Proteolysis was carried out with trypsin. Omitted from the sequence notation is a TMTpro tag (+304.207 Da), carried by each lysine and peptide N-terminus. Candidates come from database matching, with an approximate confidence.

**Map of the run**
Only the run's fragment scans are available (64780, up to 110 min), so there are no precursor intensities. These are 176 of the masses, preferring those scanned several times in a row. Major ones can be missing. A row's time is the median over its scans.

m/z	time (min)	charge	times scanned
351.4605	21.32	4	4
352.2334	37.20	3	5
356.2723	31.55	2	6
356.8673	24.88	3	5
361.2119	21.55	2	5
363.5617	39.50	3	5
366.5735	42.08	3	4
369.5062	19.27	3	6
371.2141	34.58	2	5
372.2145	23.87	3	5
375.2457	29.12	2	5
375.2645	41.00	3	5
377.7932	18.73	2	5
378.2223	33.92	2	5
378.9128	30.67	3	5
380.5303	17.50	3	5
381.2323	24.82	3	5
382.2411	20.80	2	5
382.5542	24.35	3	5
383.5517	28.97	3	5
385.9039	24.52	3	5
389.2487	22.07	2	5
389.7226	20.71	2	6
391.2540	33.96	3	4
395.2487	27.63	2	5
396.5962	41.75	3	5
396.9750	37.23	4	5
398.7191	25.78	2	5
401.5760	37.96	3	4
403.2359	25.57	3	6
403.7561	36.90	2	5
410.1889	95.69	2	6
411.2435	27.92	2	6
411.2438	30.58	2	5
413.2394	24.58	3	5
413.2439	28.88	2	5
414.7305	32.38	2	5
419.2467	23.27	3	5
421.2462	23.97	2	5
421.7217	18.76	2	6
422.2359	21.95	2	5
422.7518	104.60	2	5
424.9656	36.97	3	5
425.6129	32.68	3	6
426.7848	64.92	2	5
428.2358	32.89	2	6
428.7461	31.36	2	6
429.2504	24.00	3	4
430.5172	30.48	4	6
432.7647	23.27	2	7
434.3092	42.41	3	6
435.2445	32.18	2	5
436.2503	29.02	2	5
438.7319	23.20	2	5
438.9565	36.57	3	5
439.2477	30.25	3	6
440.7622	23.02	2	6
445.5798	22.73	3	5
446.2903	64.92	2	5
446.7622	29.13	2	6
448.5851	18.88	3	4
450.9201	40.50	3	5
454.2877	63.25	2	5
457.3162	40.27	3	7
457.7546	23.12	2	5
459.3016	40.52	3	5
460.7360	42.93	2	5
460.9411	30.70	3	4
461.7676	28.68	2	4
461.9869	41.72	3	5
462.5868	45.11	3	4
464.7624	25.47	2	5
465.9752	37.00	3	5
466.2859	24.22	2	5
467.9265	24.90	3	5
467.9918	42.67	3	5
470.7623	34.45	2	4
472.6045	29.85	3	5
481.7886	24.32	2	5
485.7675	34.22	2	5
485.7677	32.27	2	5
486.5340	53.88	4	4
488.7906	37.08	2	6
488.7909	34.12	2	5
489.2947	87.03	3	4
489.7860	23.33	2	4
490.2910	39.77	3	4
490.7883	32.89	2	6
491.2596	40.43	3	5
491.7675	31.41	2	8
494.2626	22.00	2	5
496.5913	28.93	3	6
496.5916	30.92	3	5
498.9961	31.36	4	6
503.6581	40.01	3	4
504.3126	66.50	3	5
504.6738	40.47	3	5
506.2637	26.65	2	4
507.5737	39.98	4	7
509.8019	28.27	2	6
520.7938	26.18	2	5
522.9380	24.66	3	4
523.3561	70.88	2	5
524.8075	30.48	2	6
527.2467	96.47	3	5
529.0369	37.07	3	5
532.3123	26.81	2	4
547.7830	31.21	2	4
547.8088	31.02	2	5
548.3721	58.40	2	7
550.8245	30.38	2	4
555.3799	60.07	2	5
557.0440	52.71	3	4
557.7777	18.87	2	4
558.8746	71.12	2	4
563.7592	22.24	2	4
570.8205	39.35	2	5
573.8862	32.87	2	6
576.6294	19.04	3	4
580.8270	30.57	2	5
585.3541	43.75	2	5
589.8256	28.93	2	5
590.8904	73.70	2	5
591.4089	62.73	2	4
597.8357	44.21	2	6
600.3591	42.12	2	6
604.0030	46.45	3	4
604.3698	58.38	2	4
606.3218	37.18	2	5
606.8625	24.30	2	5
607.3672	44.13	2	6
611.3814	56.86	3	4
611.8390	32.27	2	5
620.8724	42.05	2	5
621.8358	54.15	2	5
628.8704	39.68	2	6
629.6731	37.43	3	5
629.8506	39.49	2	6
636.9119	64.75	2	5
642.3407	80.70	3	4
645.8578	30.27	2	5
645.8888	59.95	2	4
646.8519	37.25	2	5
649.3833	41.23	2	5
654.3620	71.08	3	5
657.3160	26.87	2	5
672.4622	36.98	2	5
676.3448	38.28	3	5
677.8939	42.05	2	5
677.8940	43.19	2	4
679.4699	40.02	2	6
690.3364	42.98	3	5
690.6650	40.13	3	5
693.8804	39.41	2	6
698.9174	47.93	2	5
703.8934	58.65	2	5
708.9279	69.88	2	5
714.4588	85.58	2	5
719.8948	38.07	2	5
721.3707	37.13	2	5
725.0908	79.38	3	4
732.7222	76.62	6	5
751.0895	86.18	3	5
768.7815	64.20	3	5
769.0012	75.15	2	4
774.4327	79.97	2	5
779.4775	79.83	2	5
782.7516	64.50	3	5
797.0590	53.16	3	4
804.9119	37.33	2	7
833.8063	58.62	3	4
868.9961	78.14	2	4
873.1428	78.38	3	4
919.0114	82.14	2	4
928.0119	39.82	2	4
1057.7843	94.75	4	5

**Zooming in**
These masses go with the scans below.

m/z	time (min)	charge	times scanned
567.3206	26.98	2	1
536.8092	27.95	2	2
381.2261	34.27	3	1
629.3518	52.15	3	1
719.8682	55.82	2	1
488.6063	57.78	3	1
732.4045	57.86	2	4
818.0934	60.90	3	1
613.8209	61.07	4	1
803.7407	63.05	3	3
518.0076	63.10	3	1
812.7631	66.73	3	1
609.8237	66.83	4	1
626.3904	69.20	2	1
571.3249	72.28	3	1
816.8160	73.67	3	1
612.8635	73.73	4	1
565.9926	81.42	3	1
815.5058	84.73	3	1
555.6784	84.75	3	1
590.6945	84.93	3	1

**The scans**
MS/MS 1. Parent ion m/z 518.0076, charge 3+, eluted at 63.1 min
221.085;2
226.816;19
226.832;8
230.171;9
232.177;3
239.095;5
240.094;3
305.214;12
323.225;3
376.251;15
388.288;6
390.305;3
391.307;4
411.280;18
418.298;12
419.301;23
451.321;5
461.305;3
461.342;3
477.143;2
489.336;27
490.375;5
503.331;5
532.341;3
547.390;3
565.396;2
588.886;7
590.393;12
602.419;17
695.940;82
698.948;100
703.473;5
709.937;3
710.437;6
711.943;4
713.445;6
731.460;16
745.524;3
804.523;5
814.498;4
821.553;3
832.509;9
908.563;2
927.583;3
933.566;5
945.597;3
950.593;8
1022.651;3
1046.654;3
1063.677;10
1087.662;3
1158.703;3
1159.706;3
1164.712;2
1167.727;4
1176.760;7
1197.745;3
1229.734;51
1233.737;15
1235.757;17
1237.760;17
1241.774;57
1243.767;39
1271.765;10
Top candidate: ALIETIKR
Match probability: 99%
Competing matches: none
Peak assignments:
305.214 tag ion
376.251 b1
411.280 y4++
461.342 a2
489.336 b2
532.341 y6++
588.886 y7++
590.393 y2-NH3
602.419 b3
703.473 y3-NH3
713.445 b4-H2O
731.460 b4
804.523 y4-NH3
814.498 b5-H2O
821.553 y4
832.509 b5
927.583 b6-H2O
933.566 y5-NH3
945.597 b6
950.593 y5
1046.654 y6-NH3
1063.677 y6
1176.760 y7

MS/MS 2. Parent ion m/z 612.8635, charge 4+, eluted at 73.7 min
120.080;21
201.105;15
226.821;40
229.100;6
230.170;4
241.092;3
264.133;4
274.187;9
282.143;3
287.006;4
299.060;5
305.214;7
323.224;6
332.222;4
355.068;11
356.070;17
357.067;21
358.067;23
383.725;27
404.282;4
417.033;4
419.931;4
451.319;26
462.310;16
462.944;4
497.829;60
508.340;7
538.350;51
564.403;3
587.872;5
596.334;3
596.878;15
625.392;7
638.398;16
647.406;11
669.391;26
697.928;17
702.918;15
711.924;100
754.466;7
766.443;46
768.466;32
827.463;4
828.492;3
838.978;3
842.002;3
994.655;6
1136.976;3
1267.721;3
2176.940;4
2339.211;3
Top candidate: SKVAPTTELFPMSK
Match probability: 99%
Competing matches: none
Peak assignments:
120.080 F immonium
201.105 internal PM-CO
229.100 internal PM
305.214 tag ion
383.725 y4++
451.319 y1
462.310 b3++
497.829 b4++
538.350 y2
587.872 b6-H2O++
596.878 b6++
638.398 b7-H2O++
647.406 b7++
669.391 y3
702.918 b8-H2O++
711.924 b8++
766.443 y4
768.466 b9++
842.002 b10++
994.655 b4

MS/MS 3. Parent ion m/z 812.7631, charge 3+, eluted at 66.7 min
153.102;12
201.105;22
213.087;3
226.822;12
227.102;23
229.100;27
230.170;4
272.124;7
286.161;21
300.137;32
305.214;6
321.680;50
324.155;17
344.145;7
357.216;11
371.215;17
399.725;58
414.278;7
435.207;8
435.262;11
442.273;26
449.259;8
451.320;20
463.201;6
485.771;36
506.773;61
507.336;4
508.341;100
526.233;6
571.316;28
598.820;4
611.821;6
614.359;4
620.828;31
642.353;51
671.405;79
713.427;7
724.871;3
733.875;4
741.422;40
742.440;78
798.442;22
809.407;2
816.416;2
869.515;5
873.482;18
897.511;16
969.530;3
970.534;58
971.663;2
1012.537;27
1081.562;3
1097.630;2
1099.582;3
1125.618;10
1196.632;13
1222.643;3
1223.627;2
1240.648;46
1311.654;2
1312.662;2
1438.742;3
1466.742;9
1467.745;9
Top candidate: HEAVGVDLDPEPMAYGK
Match probability: 99%
Competing matches: none
Peak assignments:
201.105 internal PM-CO
213.087 internal DP
227.102 internal PE
229.100 internal PM
272.124 internal GVD
286.161 b2++
300.137 internal PMA
305.214 tag ion
321.680 b3++
324.155 internal PEP
344.145 internal DLD
371.215 b4++
399.725 b5++
414.278 a1
442.273 b1
449.259 b6++
451.320 y1
463.201 internal PMAY
485.771 y6++
506.773 b7++
508.341 y2
526.233 internal PEPMA
571.316 b2
598.820 y8++
611.821 b9-H2O++
614.359 a3
620.828 b9++
642.353 b3
671.405 y3
713.427 a4
724.871 b11-H2O++
733.875 b11++
741.422 b4
742.440 y4
798.442 b5
869.515 a6
873.482 y5
897.511 b6
970.534 y6
1012.537 b7
1081.562 y7-H2O
1097.630 a8
1099.582 y7
1125.618 b8
1196.632 y8
1222.643 b9-H2O
1240.648 b9
1311.654 y9
1312.662 y9 isotope
1438.742 a11
1466.742 b11
1467.745 b11 isotope

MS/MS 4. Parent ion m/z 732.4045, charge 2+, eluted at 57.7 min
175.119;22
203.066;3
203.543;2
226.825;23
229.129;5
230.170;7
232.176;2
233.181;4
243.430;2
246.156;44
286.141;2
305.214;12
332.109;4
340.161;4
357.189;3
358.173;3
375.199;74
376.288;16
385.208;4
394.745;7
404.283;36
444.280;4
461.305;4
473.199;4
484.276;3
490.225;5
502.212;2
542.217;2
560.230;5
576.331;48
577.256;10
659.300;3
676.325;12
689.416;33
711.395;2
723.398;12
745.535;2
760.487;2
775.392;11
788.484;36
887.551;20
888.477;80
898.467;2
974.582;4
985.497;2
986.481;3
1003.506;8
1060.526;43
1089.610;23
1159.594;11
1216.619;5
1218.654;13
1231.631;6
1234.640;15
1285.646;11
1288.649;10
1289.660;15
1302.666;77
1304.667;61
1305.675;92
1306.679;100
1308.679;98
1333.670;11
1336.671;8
Top candidate: VGDIVVSDEAR
Match probability: 99%
Competing matches: none
Peak assignments:
175.119 y1
203.066 internal SD
229.129 y2-NH3
246.156 y2
286.141 internal GDI
305.214 tag ion
332.109 internal SDE
357.189 y3-H2O
358.173 y3-NH3
375.199 y3
376.288 a1
385.208 internal GDIV
404.283 b1
461.305 b2
473.199 y4-NH3
490.225 y4
560.230 y5-NH3
576.331 b3
577.256 y5
659.300 y6-NH3
676.325 y6
689.416 b4
723.398 precursor-H2O++
760.487 a5
775.392 y7
788.484 b5
887.551 b6
888.477 y8
974.582 b7
985.497 y9-H2O
986.481 y9-NH3
1003.506 y9
1060.526 y10
1089.610 b8
1218.654 b9

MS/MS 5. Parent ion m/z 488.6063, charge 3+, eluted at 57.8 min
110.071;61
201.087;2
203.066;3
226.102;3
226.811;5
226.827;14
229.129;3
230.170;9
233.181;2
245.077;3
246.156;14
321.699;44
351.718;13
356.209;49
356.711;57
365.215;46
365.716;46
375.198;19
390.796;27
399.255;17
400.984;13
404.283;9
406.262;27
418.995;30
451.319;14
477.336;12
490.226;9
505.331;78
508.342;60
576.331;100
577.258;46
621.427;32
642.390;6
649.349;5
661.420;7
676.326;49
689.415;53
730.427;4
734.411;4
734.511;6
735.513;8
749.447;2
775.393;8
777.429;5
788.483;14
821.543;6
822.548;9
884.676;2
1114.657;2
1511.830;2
The same neutral mass as scan 4, in a different charge state and at about the same time. Recurring here: scan 4's b4, b5, y2, y3, y4, y5, y6 and y7.
Top candidate: VGDIVVSDEAR
Match probability: 99%
Competing matches: none
Peak assignments:
229.129 y2-NH3
246.156 y2
375.198 y3
404.283 b1
490.226 y4
576.331 b3
577.258 y5
661.420 a4
676.326 y6
689.415 b4
775.393 y7
788.483 b5

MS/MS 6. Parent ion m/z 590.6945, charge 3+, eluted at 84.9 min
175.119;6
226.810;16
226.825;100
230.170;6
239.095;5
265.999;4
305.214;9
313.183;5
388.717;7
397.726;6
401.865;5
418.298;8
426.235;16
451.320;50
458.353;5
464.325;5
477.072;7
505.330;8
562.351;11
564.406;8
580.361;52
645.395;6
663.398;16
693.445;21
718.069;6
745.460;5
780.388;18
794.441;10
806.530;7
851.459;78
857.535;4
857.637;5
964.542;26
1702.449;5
Top candidate: ISGTMGILLEK
Match probability: 99%
Competing matches: none
Peak assignments:
305.214 tag ion
418.298 b1
451.320 y1
505.330 b2
562.351 b3
580.361 y2
663.398 b4
693.445 y3
794.441 b5
806.530 y4
851.459 b6
964.542 b7

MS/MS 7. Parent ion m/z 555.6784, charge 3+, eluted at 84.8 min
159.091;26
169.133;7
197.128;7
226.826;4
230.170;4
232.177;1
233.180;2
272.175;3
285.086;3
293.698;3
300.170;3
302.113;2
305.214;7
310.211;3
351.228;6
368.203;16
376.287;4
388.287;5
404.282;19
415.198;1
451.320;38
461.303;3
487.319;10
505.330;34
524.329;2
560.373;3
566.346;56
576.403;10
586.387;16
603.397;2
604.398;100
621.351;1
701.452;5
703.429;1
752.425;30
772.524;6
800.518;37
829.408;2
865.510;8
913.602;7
Top candidate: VTVPVLWDK
Match probability: 99%
Competing matches: none
Peak assignments:
159.091 W immonium
169.133 internal VP-CO
197.128 internal VP
272.175 internal LW-CO
300.170 internal LW
302.113 internal WD
305.214 tag ion
310.211 internal PVL
368.203 y3-NH3++
376.287 a1
404.282 b1
415.198 internal LWD
451.320 y1
487.319 b2-H2O
505.330 b2
566.346 y2
576.403 a3
586.387 b3-H2O
604.398 b3
701.452 b4
752.425 y3
772.524 a5
800.518 b5
865.510 y4
913.602 b6

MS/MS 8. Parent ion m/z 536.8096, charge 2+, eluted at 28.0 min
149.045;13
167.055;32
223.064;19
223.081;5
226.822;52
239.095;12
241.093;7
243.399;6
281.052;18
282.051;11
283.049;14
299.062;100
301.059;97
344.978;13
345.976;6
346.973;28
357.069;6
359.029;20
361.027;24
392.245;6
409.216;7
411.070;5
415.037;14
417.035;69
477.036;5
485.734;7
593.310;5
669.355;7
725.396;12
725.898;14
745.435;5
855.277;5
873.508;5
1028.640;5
Top candidate: no peptide assigned

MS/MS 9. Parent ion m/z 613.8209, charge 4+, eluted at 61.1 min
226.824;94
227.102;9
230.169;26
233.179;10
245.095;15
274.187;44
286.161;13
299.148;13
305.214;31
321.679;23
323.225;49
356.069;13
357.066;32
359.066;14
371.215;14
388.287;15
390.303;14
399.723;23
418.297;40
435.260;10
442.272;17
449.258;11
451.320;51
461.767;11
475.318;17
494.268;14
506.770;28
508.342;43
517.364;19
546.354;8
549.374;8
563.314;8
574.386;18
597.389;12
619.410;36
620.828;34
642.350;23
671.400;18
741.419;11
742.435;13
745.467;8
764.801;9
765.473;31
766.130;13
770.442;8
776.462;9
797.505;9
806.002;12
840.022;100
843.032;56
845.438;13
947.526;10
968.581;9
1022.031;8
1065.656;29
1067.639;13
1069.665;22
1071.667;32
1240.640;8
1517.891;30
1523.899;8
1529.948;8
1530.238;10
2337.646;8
Against scan 3, this peptide measures about 15.99 Da heavier. Shared peaks include scan 3's b6++, b7++, b9, b9++, y1, y2, y3 and y4.
Top candidate: HEAVGVDLDPEPM(+15.99)AYGK
Match probability: 99%
Competing matches: none
Peak assignments:
286.161 b2++
305.214 tag ion
321.679 b3++
371.215 b4++
399.723 b5++
442.272 b1
449.258 b6++
451.320 y1
506.770 b7++
508.342 y2
563.314 b8++
620.828 b9++
642.350 b3
671.400 y3
741.419 b4
742.435 y4
1240.640 b9

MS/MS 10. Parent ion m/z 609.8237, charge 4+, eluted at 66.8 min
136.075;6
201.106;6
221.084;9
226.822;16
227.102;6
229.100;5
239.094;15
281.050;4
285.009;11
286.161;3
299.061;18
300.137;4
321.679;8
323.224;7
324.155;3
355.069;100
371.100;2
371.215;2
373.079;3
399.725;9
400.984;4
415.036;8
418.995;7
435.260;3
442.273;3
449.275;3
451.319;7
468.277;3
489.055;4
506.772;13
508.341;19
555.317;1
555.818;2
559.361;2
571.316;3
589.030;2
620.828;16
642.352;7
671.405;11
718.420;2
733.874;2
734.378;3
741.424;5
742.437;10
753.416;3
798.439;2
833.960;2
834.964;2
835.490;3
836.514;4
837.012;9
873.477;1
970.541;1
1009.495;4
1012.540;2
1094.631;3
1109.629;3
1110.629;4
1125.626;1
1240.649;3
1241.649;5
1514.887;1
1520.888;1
Same neutral mass as scan 3, at another charge and at about the same time. Shared peaks include scan 3's b9++, b11++, y1, y2, y3, y4, y5 and y6.
Top candidate: HEAVGVDLDPEPMAYGK
Match probability: 99%
Competing matches: none
Peak assignments:
136.075 Y immonium
286.161 b2++
300.137 internal PMA
321.679 b3++
324.155 internal PEP
371.215 b4++
399.725 b5++
442.273 b1
451.319 y1
506.772 b7++
508.341 y2
571.316 b2
620.828 b9++
642.352 b3
671.405 y3
733.874 b11++
734.378 b11++ isotope
741.424 b4
742.437 y4
798.439 b5
873.477 y5
970.541 y6
1012.540 b7
1125.626 b8
1240.649 b9
1241.649 b9 isotope

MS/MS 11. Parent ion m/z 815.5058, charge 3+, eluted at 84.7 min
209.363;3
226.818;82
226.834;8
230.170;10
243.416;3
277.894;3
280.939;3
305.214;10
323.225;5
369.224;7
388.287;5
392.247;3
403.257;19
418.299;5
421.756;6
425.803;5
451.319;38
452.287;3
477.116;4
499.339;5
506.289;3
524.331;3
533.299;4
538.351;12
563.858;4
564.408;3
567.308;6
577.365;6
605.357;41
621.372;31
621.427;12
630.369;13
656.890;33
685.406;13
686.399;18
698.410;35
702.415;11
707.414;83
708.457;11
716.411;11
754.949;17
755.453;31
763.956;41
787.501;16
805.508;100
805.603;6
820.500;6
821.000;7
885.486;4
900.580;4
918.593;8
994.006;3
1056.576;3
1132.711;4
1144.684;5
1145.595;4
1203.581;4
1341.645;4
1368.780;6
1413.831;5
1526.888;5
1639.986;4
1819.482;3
Top candidate: KLFEDATLIPSGLK
Match probability: 99%
Competing matches: none
Peak assignments:
305.214 tag ion
403.257 y5++
425.803 b2++
451.319 y1
499.339 b3++
563.858 b4++
564.408 y2
621.372 b5++
621.427 y3
656.890 b6++
698.410 b7-H2O++
707.414 b7++
708.457 y4
754.949 b8-H2O++
755.453 b8-H2O++ isotope
763.956 b8++
787.501 y5-H2O
805.508 y5
820.500 b9++
821.000 b9++ isotope
900.580 y6-H2O
918.593 y6
1413.831 b7
1639.986 b9

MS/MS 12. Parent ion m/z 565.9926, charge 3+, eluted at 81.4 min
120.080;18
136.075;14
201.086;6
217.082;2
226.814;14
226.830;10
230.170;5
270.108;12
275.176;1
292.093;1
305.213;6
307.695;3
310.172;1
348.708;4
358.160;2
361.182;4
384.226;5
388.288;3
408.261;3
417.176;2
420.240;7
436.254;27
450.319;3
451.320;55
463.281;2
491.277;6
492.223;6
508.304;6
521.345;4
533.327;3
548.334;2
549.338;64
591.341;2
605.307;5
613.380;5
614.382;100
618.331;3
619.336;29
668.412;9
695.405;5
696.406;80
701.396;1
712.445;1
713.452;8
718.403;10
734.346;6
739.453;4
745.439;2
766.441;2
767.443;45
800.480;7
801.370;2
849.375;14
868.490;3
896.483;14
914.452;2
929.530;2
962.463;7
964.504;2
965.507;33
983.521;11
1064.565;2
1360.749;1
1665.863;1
Top candidate: MLFAESVYK
Match probability: 99%
Competing matches: none
Peak assignments:
120.080 F immonium
136.075 Y immonium
201.086 internal AE
217.082 internal ES
305.213 tag ion
307.695 y2++
408.261 a1
436.254 b1
451.320 y1
521.345 a2
549.338 b2
614.382 y2
668.412 a3
696.406 b3
713.452 y3
739.453 a4
767.443 b4
800.480 y4
868.490 a5
896.483 b5
929.530 y5
965.507 b6-H2O
983.521 b6
1064.565 b7-H2O

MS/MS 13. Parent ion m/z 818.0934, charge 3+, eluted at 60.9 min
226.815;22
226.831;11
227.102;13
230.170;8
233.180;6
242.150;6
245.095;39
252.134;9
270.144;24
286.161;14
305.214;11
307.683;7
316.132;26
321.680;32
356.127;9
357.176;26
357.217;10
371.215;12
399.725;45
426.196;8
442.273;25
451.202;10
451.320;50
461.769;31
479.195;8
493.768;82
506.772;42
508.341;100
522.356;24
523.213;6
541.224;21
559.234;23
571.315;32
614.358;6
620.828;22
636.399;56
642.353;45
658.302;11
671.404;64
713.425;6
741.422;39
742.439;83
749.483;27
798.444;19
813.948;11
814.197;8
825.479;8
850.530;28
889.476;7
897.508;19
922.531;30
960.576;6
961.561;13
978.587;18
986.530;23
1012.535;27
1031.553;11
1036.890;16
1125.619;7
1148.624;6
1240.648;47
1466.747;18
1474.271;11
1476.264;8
Same neutral mass as scan 9, at another charge and at about the same time. Shared peaks include that scan's b5++, b7++, b9, b9++, y1, y2, y3 and y4.
Top candidate: HEAVGVDLDPEPM(+15.99)AYGK
Match probability: 99%
Competing matches: none
Peak assignments:
227.102 internal PE
245.095 internal PM(+15.99)
286.161 b2++
305.214 tag ion
316.132 internal PM(+15.99)A
321.680 b3++
357.176 internal EAVG
371.215 b4++
399.725 b5++
442.273 b1
451.320 y1
461.769 y6-CH4SO++
479.195 internal PM(+15.99)AY
493.768 y6++
506.772 b7++
508.341 y2
571.315 b2
614.358 a3
620.828 b9++
642.353 b3
671.404 y3
713.425 a4
741.422 b4
742.439 y4
798.444 b5
825.479 y5-CH4SO
889.476 y5
897.508 b6
922.531 y6-CH4SO
986.530 y6
1012.535 b7
1125.619 b8
1148.624 y8-CH4SO
1240.648 b9
1466.747 b11

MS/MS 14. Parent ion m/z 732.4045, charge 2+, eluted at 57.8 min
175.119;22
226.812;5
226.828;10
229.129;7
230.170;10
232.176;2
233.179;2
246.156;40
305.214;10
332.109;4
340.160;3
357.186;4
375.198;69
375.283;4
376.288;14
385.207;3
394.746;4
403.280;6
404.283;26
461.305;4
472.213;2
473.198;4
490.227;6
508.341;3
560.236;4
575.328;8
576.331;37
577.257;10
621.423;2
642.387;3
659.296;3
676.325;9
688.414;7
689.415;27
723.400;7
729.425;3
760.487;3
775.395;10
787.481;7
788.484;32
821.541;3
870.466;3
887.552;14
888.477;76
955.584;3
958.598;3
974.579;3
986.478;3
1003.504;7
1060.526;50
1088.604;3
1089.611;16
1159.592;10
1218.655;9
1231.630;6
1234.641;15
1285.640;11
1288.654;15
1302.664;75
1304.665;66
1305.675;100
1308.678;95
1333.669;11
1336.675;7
Same precursor as scan 4 and at about the same time. The peaks in common include scan 4's y3, y4, y5, y6, y7, y8, y9 and y10.
Top candidate: VGDIVVSDEAR
Match probability: 99%
Competing matches: none
Peak assignments:
175.119 y1
229.129 y2-NH3
246.156 y2
305.214 tag ion
332.109 internal SDE
357.186 y3-H2O
375.198 y3
376.288 a1
385.207 internal GDIV
404.283 b1
461.305 b2
472.213 y4-H2O
473.198 y4-NH3
490.227 y4
560.236 y5-NH3
576.331 b3
577.257 y5
659.296 y6-NH3
676.325 y6
689.415 b4
723.400 precursor-H2O++
760.487 a5
775.395 y7
788.484 b5
870.466 y8-H2O
887.552 b6
888.477 y8
974.579 b7
986.478 y9-NH3
1003.504 y9
1060.526 y10
1089.611 b8
1218.655 b9
Further peaks fit a co-eluting peptide: TVHSLLGK, charge 2, m/z 731.96; its peaks: y2 508.341, y3 621.423, b3 642.387, b4 729.425, y5 821.541, b6 955.584, y6 958.598

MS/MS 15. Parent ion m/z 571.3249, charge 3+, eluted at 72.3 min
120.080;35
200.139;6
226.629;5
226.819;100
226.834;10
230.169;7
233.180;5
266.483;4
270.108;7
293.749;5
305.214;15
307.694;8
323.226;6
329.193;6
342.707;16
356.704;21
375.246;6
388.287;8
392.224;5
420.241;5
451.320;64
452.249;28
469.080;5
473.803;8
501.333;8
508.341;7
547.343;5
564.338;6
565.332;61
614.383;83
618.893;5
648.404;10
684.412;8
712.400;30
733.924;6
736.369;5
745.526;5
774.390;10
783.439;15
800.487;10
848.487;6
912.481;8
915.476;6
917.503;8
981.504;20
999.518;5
Relative to scan 12, the neutral mass is about 16.00 Da heavier. Recurring here: scan 12's y1, y2, y2++ and y4. Shifted by that mass: scan 12's b1 to 452.249, b2 to 565.332, b3 to 712.400, b4 to 783.439, b5 to 912.481.
Top candidate: M(+15.99)LFAESVYK
Match probability: 99%
Competing matches: none
Peak assignments:
120.080 F immonium
305.214 tag ion
307.694 y2++
451.320 y1
452.249 b1
501.333 b2-CH4SO
565.332 b2
614.383 y2
648.404 b3-CH4SO
684.412 a3
712.400 b3
783.439 b4
800.487 y4
848.487 b5-CH4SO
912.481 b5
981.504 b6-H2O
999.518 b6

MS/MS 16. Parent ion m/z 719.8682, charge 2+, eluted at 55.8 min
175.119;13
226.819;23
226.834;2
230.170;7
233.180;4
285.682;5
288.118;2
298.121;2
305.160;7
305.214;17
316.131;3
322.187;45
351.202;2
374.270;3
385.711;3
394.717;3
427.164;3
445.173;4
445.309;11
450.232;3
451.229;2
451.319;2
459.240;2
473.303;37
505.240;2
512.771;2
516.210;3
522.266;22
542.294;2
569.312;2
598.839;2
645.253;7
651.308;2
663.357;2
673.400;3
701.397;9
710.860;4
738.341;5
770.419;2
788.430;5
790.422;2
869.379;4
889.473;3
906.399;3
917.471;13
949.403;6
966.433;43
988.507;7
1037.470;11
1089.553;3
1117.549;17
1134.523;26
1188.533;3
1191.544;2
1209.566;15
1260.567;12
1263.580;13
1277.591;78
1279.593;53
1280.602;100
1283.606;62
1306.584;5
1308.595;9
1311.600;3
Top candidate: PAPMSEAEFR
Match probability: 99%
Competing matches: none
Peak assignments:
175.119 y1
288.118 internal SEA
298.121 internal PMS-H2O
305.160 y2-NH3
305.214 tag ion
316.131 internal PMS
322.187 y2
374.270 a1
445.173 internal PMSE
445.309 a2
451.229 y3
473.303 b2
505.240 y4-NH3
516.210 internal PMSEA
522.266 y4
645.253 internal PMSEAE
651.308 y5
673.400 a4
701.397 b4
710.860 precursor-H2O++
738.341 y6
770.419 b5-H2O
788.430 b5
869.379 y7
889.473 a6
917.471 b6
949.403 y8-NH3
966.433 y8
988.507 b7
1037.470 y9
1089.553 a8
1117.549 b8

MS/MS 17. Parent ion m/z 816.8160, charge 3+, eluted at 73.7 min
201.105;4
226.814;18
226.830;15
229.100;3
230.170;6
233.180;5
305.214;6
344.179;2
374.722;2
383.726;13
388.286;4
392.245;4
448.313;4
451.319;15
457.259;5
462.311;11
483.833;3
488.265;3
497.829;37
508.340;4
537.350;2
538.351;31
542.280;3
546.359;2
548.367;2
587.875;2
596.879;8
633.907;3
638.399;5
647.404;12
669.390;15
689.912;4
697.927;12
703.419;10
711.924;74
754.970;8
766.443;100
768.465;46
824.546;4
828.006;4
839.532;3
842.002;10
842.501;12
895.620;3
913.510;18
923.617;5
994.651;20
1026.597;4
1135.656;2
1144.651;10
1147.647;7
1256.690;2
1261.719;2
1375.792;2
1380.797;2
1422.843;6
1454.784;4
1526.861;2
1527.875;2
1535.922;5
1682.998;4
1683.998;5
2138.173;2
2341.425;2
The same neutral mass as scan 2, in a different charge state and at about the same time. Recurring here: scan 2's b8++, b9++, b10++, y1, y2, y3, y4 and y4++.
Top candidate: SKVAPTTELFPMSK
Match probability: 99%
Competing matches: none
Peak assignments:
201.105 internal PM-CO
229.100 internal PM
305.214 tag ion
344.179 internal TEL
374.722 y4-H2O++
383.726 y4++
392.245 b1
451.319 y1
457.259 y5++
462.311 b3++
497.829 b4++
537.350 b5-H2O++
538.351 y2
542.280 internal PTTEL
546.359 b5++
587.875 b6-H2O++
596.879 b6++
638.399 b7-H2O++
647.404 b7++
669.390 y3
711.924 b8++
766.443 y4
768.465 b9++
824.546 b2
842.002 b10++
842.501 b10++ isotope
895.620 a3
913.510 y5
923.617 b3
994.651 b4
1026.597 y6
1256.690 y8
1422.843 b8
1454.784 y10
1535.922 b9
1682.998 b10
1683.998 b10 isotope

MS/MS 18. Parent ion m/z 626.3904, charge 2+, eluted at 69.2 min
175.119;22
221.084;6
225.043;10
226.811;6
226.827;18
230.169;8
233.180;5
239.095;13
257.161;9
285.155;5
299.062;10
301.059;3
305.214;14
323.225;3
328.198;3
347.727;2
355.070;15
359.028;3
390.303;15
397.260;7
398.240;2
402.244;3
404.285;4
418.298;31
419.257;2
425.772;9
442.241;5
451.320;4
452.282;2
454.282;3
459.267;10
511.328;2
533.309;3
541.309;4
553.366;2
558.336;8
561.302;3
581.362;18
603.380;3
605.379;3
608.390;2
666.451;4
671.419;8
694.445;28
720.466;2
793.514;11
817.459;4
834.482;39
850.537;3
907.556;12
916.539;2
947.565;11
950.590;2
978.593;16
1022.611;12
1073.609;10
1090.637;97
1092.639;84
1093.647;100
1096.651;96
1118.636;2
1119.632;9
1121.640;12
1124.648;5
Top candidate: IYLVGGAVR
Match probability: 99%
Competing matches: none
Peak assignments:
175.119 y1
257.161 y2-NH3
285.155 internal VGGA
305.214 tag ion
328.198 y3-NH3
390.303 a1
402.244 y4
418.298 b1
442.241 y5-NH3
459.267 y5
541.309 y6-NH3
553.366 a2
558.336 y6
581.362 b2
666.451 a3
671.419 y7
694.445 b3
793.514 b4
817.459 y8-NH3
834.482 y8
850.537 b5
907.556 b6
978.593 b7

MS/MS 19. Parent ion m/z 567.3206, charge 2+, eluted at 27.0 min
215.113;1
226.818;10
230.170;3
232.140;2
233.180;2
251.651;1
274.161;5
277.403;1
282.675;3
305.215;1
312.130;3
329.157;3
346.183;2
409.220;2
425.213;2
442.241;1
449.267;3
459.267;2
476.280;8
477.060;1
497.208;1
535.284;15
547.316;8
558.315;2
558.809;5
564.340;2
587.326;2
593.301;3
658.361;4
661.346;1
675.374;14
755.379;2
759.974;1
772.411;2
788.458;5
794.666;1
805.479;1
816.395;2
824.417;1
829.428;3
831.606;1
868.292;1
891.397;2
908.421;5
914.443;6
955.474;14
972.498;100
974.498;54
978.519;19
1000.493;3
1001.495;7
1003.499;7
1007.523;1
Top candidate: GNAQLNGR
Match probability: 99%
Competing matches: none
Peak assignments:
215.113 y2-NH3
232.140 y2
305.215 tag ion
329.157 y3-NH3
346.183 y3
442.241 y4-NH3
459.267 y4
476.280 b2
547.316 b3
558.315 precursor-H2O++
558.809 precursor-NH3++
587.326 y5
658.361 y6
675.374 b4
755.379 y7-NH3
772.411 y7
788.458 b5

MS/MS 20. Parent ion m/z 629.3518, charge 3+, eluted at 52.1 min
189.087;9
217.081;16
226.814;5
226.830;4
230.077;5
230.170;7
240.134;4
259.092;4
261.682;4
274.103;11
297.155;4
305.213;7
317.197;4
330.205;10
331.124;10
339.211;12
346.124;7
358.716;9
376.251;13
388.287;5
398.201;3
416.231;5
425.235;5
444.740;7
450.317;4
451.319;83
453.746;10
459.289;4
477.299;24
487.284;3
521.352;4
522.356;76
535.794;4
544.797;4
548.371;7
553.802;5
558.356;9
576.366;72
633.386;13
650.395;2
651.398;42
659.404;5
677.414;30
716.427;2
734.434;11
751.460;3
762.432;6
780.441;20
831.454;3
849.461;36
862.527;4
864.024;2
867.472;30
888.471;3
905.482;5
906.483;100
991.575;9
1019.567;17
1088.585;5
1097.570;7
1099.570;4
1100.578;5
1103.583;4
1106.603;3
Top candidate: ATVTGDGLSQ(+0.98)EAK
Match probability: 99%
Competing matches: none
Peak assignments:
189.087 internal SQ(+0.98)-CO
217.081 internal SQ(+0.98)
230.077 internal GDG
259.092 internal Q(+0.98)E
261.682 y2++
274.103 internal TGD
305.213 tag ion
317.197 y3-H2O++
331.124 internal TGDG
346.124 internal SQ(+0.98)E
376.251 b1
425.235 y5-H2O++
451.319 y1
459.289 b2-H2O
477.299 b2
522.356 y2
548.371 a3
558.356 b3-H2O
576.366 b3
633.386 y3-H2O
651.398 y3
659.404 b4-H2O
677.414 b4
716.427 b5-H2O
734.434 b5
762.432 y4-H2O
780.441 y4
831.454 b6-H2O
849.461 b6
867.472 y5
888.471 b7-H2O
906.483 b7
991.575 a8
1019.567 b8
1088.585 b9-H2O
1106.603 b9

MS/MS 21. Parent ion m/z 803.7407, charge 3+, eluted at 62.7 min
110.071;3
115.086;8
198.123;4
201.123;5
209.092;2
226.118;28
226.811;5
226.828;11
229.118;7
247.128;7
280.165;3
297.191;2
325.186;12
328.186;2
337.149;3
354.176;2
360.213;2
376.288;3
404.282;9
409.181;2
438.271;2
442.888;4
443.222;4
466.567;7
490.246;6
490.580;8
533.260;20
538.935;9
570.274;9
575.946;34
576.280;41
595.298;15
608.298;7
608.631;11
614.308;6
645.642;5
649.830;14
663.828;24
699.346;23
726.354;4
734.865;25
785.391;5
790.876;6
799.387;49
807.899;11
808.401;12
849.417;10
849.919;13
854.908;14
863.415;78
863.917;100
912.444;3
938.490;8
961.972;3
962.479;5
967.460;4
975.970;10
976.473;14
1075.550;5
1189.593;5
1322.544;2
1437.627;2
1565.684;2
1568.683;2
Top candidate: VYAGNEHNHAAQ(+0.98)QPQVLDI
Match probability: 90%
Competing matches: VYAGNEHNHAAQQ(+0.98)PQVLDI (5%)
Same sequence; the site is what is uncertain.
Peak assignments (first sequence):
110.071 H immonium
229.118 y2-H2O
247.128 y2
325.186 internal PQV
328.186 internal VLD
354.176 internal QPQ
360.213 y3
376.288 a1
404.282 b1
409.181 internal HAAQ(+0.98)
438.271 internal PQVL
595.298 b8++
663.828 b9++
699.346 b10++
726.354 b11-NH3++
734.865 b11++
790.876 b12-NH3++
799.387 b12++
854.908 b13-NH3++
863.415 b13++
863.917 b13++ isotope
938.490 b6
967.460 b15-NH3++
975.970 b15++
976.473 b15++ isotope
1075.550 b7
1189.593 b8

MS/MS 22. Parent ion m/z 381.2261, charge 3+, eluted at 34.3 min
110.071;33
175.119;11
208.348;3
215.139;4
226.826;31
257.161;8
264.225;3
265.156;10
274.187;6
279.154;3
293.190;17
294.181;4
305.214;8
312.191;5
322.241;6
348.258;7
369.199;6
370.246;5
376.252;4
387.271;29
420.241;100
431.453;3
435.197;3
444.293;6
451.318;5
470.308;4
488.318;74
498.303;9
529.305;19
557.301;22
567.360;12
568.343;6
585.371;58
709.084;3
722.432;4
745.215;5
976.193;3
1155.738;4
Top candidate: DHPTLVR
Match probability: 99%
Competing matches: none
Peak assignments:
110.071 H immonium
175.119 y1
215.139 internal TL
257.161 y2-NH3
274.187 y2
279.154 b2++
293.190 y5++
294.181 internal PTL-H2O
305.214 tag ion
312.191 internal PTL
369.199 b4-H2O++
370.246 y3-NH3
387.271 y3
420.241 b1
470.308 y4-H2O
488.318 y4
529.305 a2
557.301 b2
567.360 y5-H2O
568.343 y5-NH3
585.371 y5
722.432 y6

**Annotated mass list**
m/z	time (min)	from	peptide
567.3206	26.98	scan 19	GNAQLNGR
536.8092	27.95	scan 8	no label
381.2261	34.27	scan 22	DHPTLVR
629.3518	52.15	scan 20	ATVTGDGLSQ(+0.98)EAK
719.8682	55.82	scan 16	PAPMSEAEFR
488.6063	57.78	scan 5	VGDIVVSDEAR
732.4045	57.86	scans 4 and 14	VGDIVVSDEAR
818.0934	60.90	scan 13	HEAVGVDLDPEPM(+15.99)AYGK
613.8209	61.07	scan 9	HEAVGVDLDPEPM(+15.99)AYGK
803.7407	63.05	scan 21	VYAGNEHNHAAQ(+0.98)QPQVLDI (site uncertain)
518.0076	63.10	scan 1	ALIETIKR
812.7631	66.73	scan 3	HEAVGVDLDPEPMAYGK
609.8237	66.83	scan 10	HEAVGVDLDPEPMAYGK
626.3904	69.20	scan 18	IYLVGGAVR
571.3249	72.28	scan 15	M(+15.99)LFAESVYK
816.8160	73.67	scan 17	SKVAPTTELFPMSK
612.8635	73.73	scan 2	SKVAPTTELFPMSK
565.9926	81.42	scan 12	MLFAESVYK
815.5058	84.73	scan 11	KLFEDATLIPSGLK
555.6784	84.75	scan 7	VTVPVLWDK
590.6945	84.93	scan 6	ISGTMGILLEK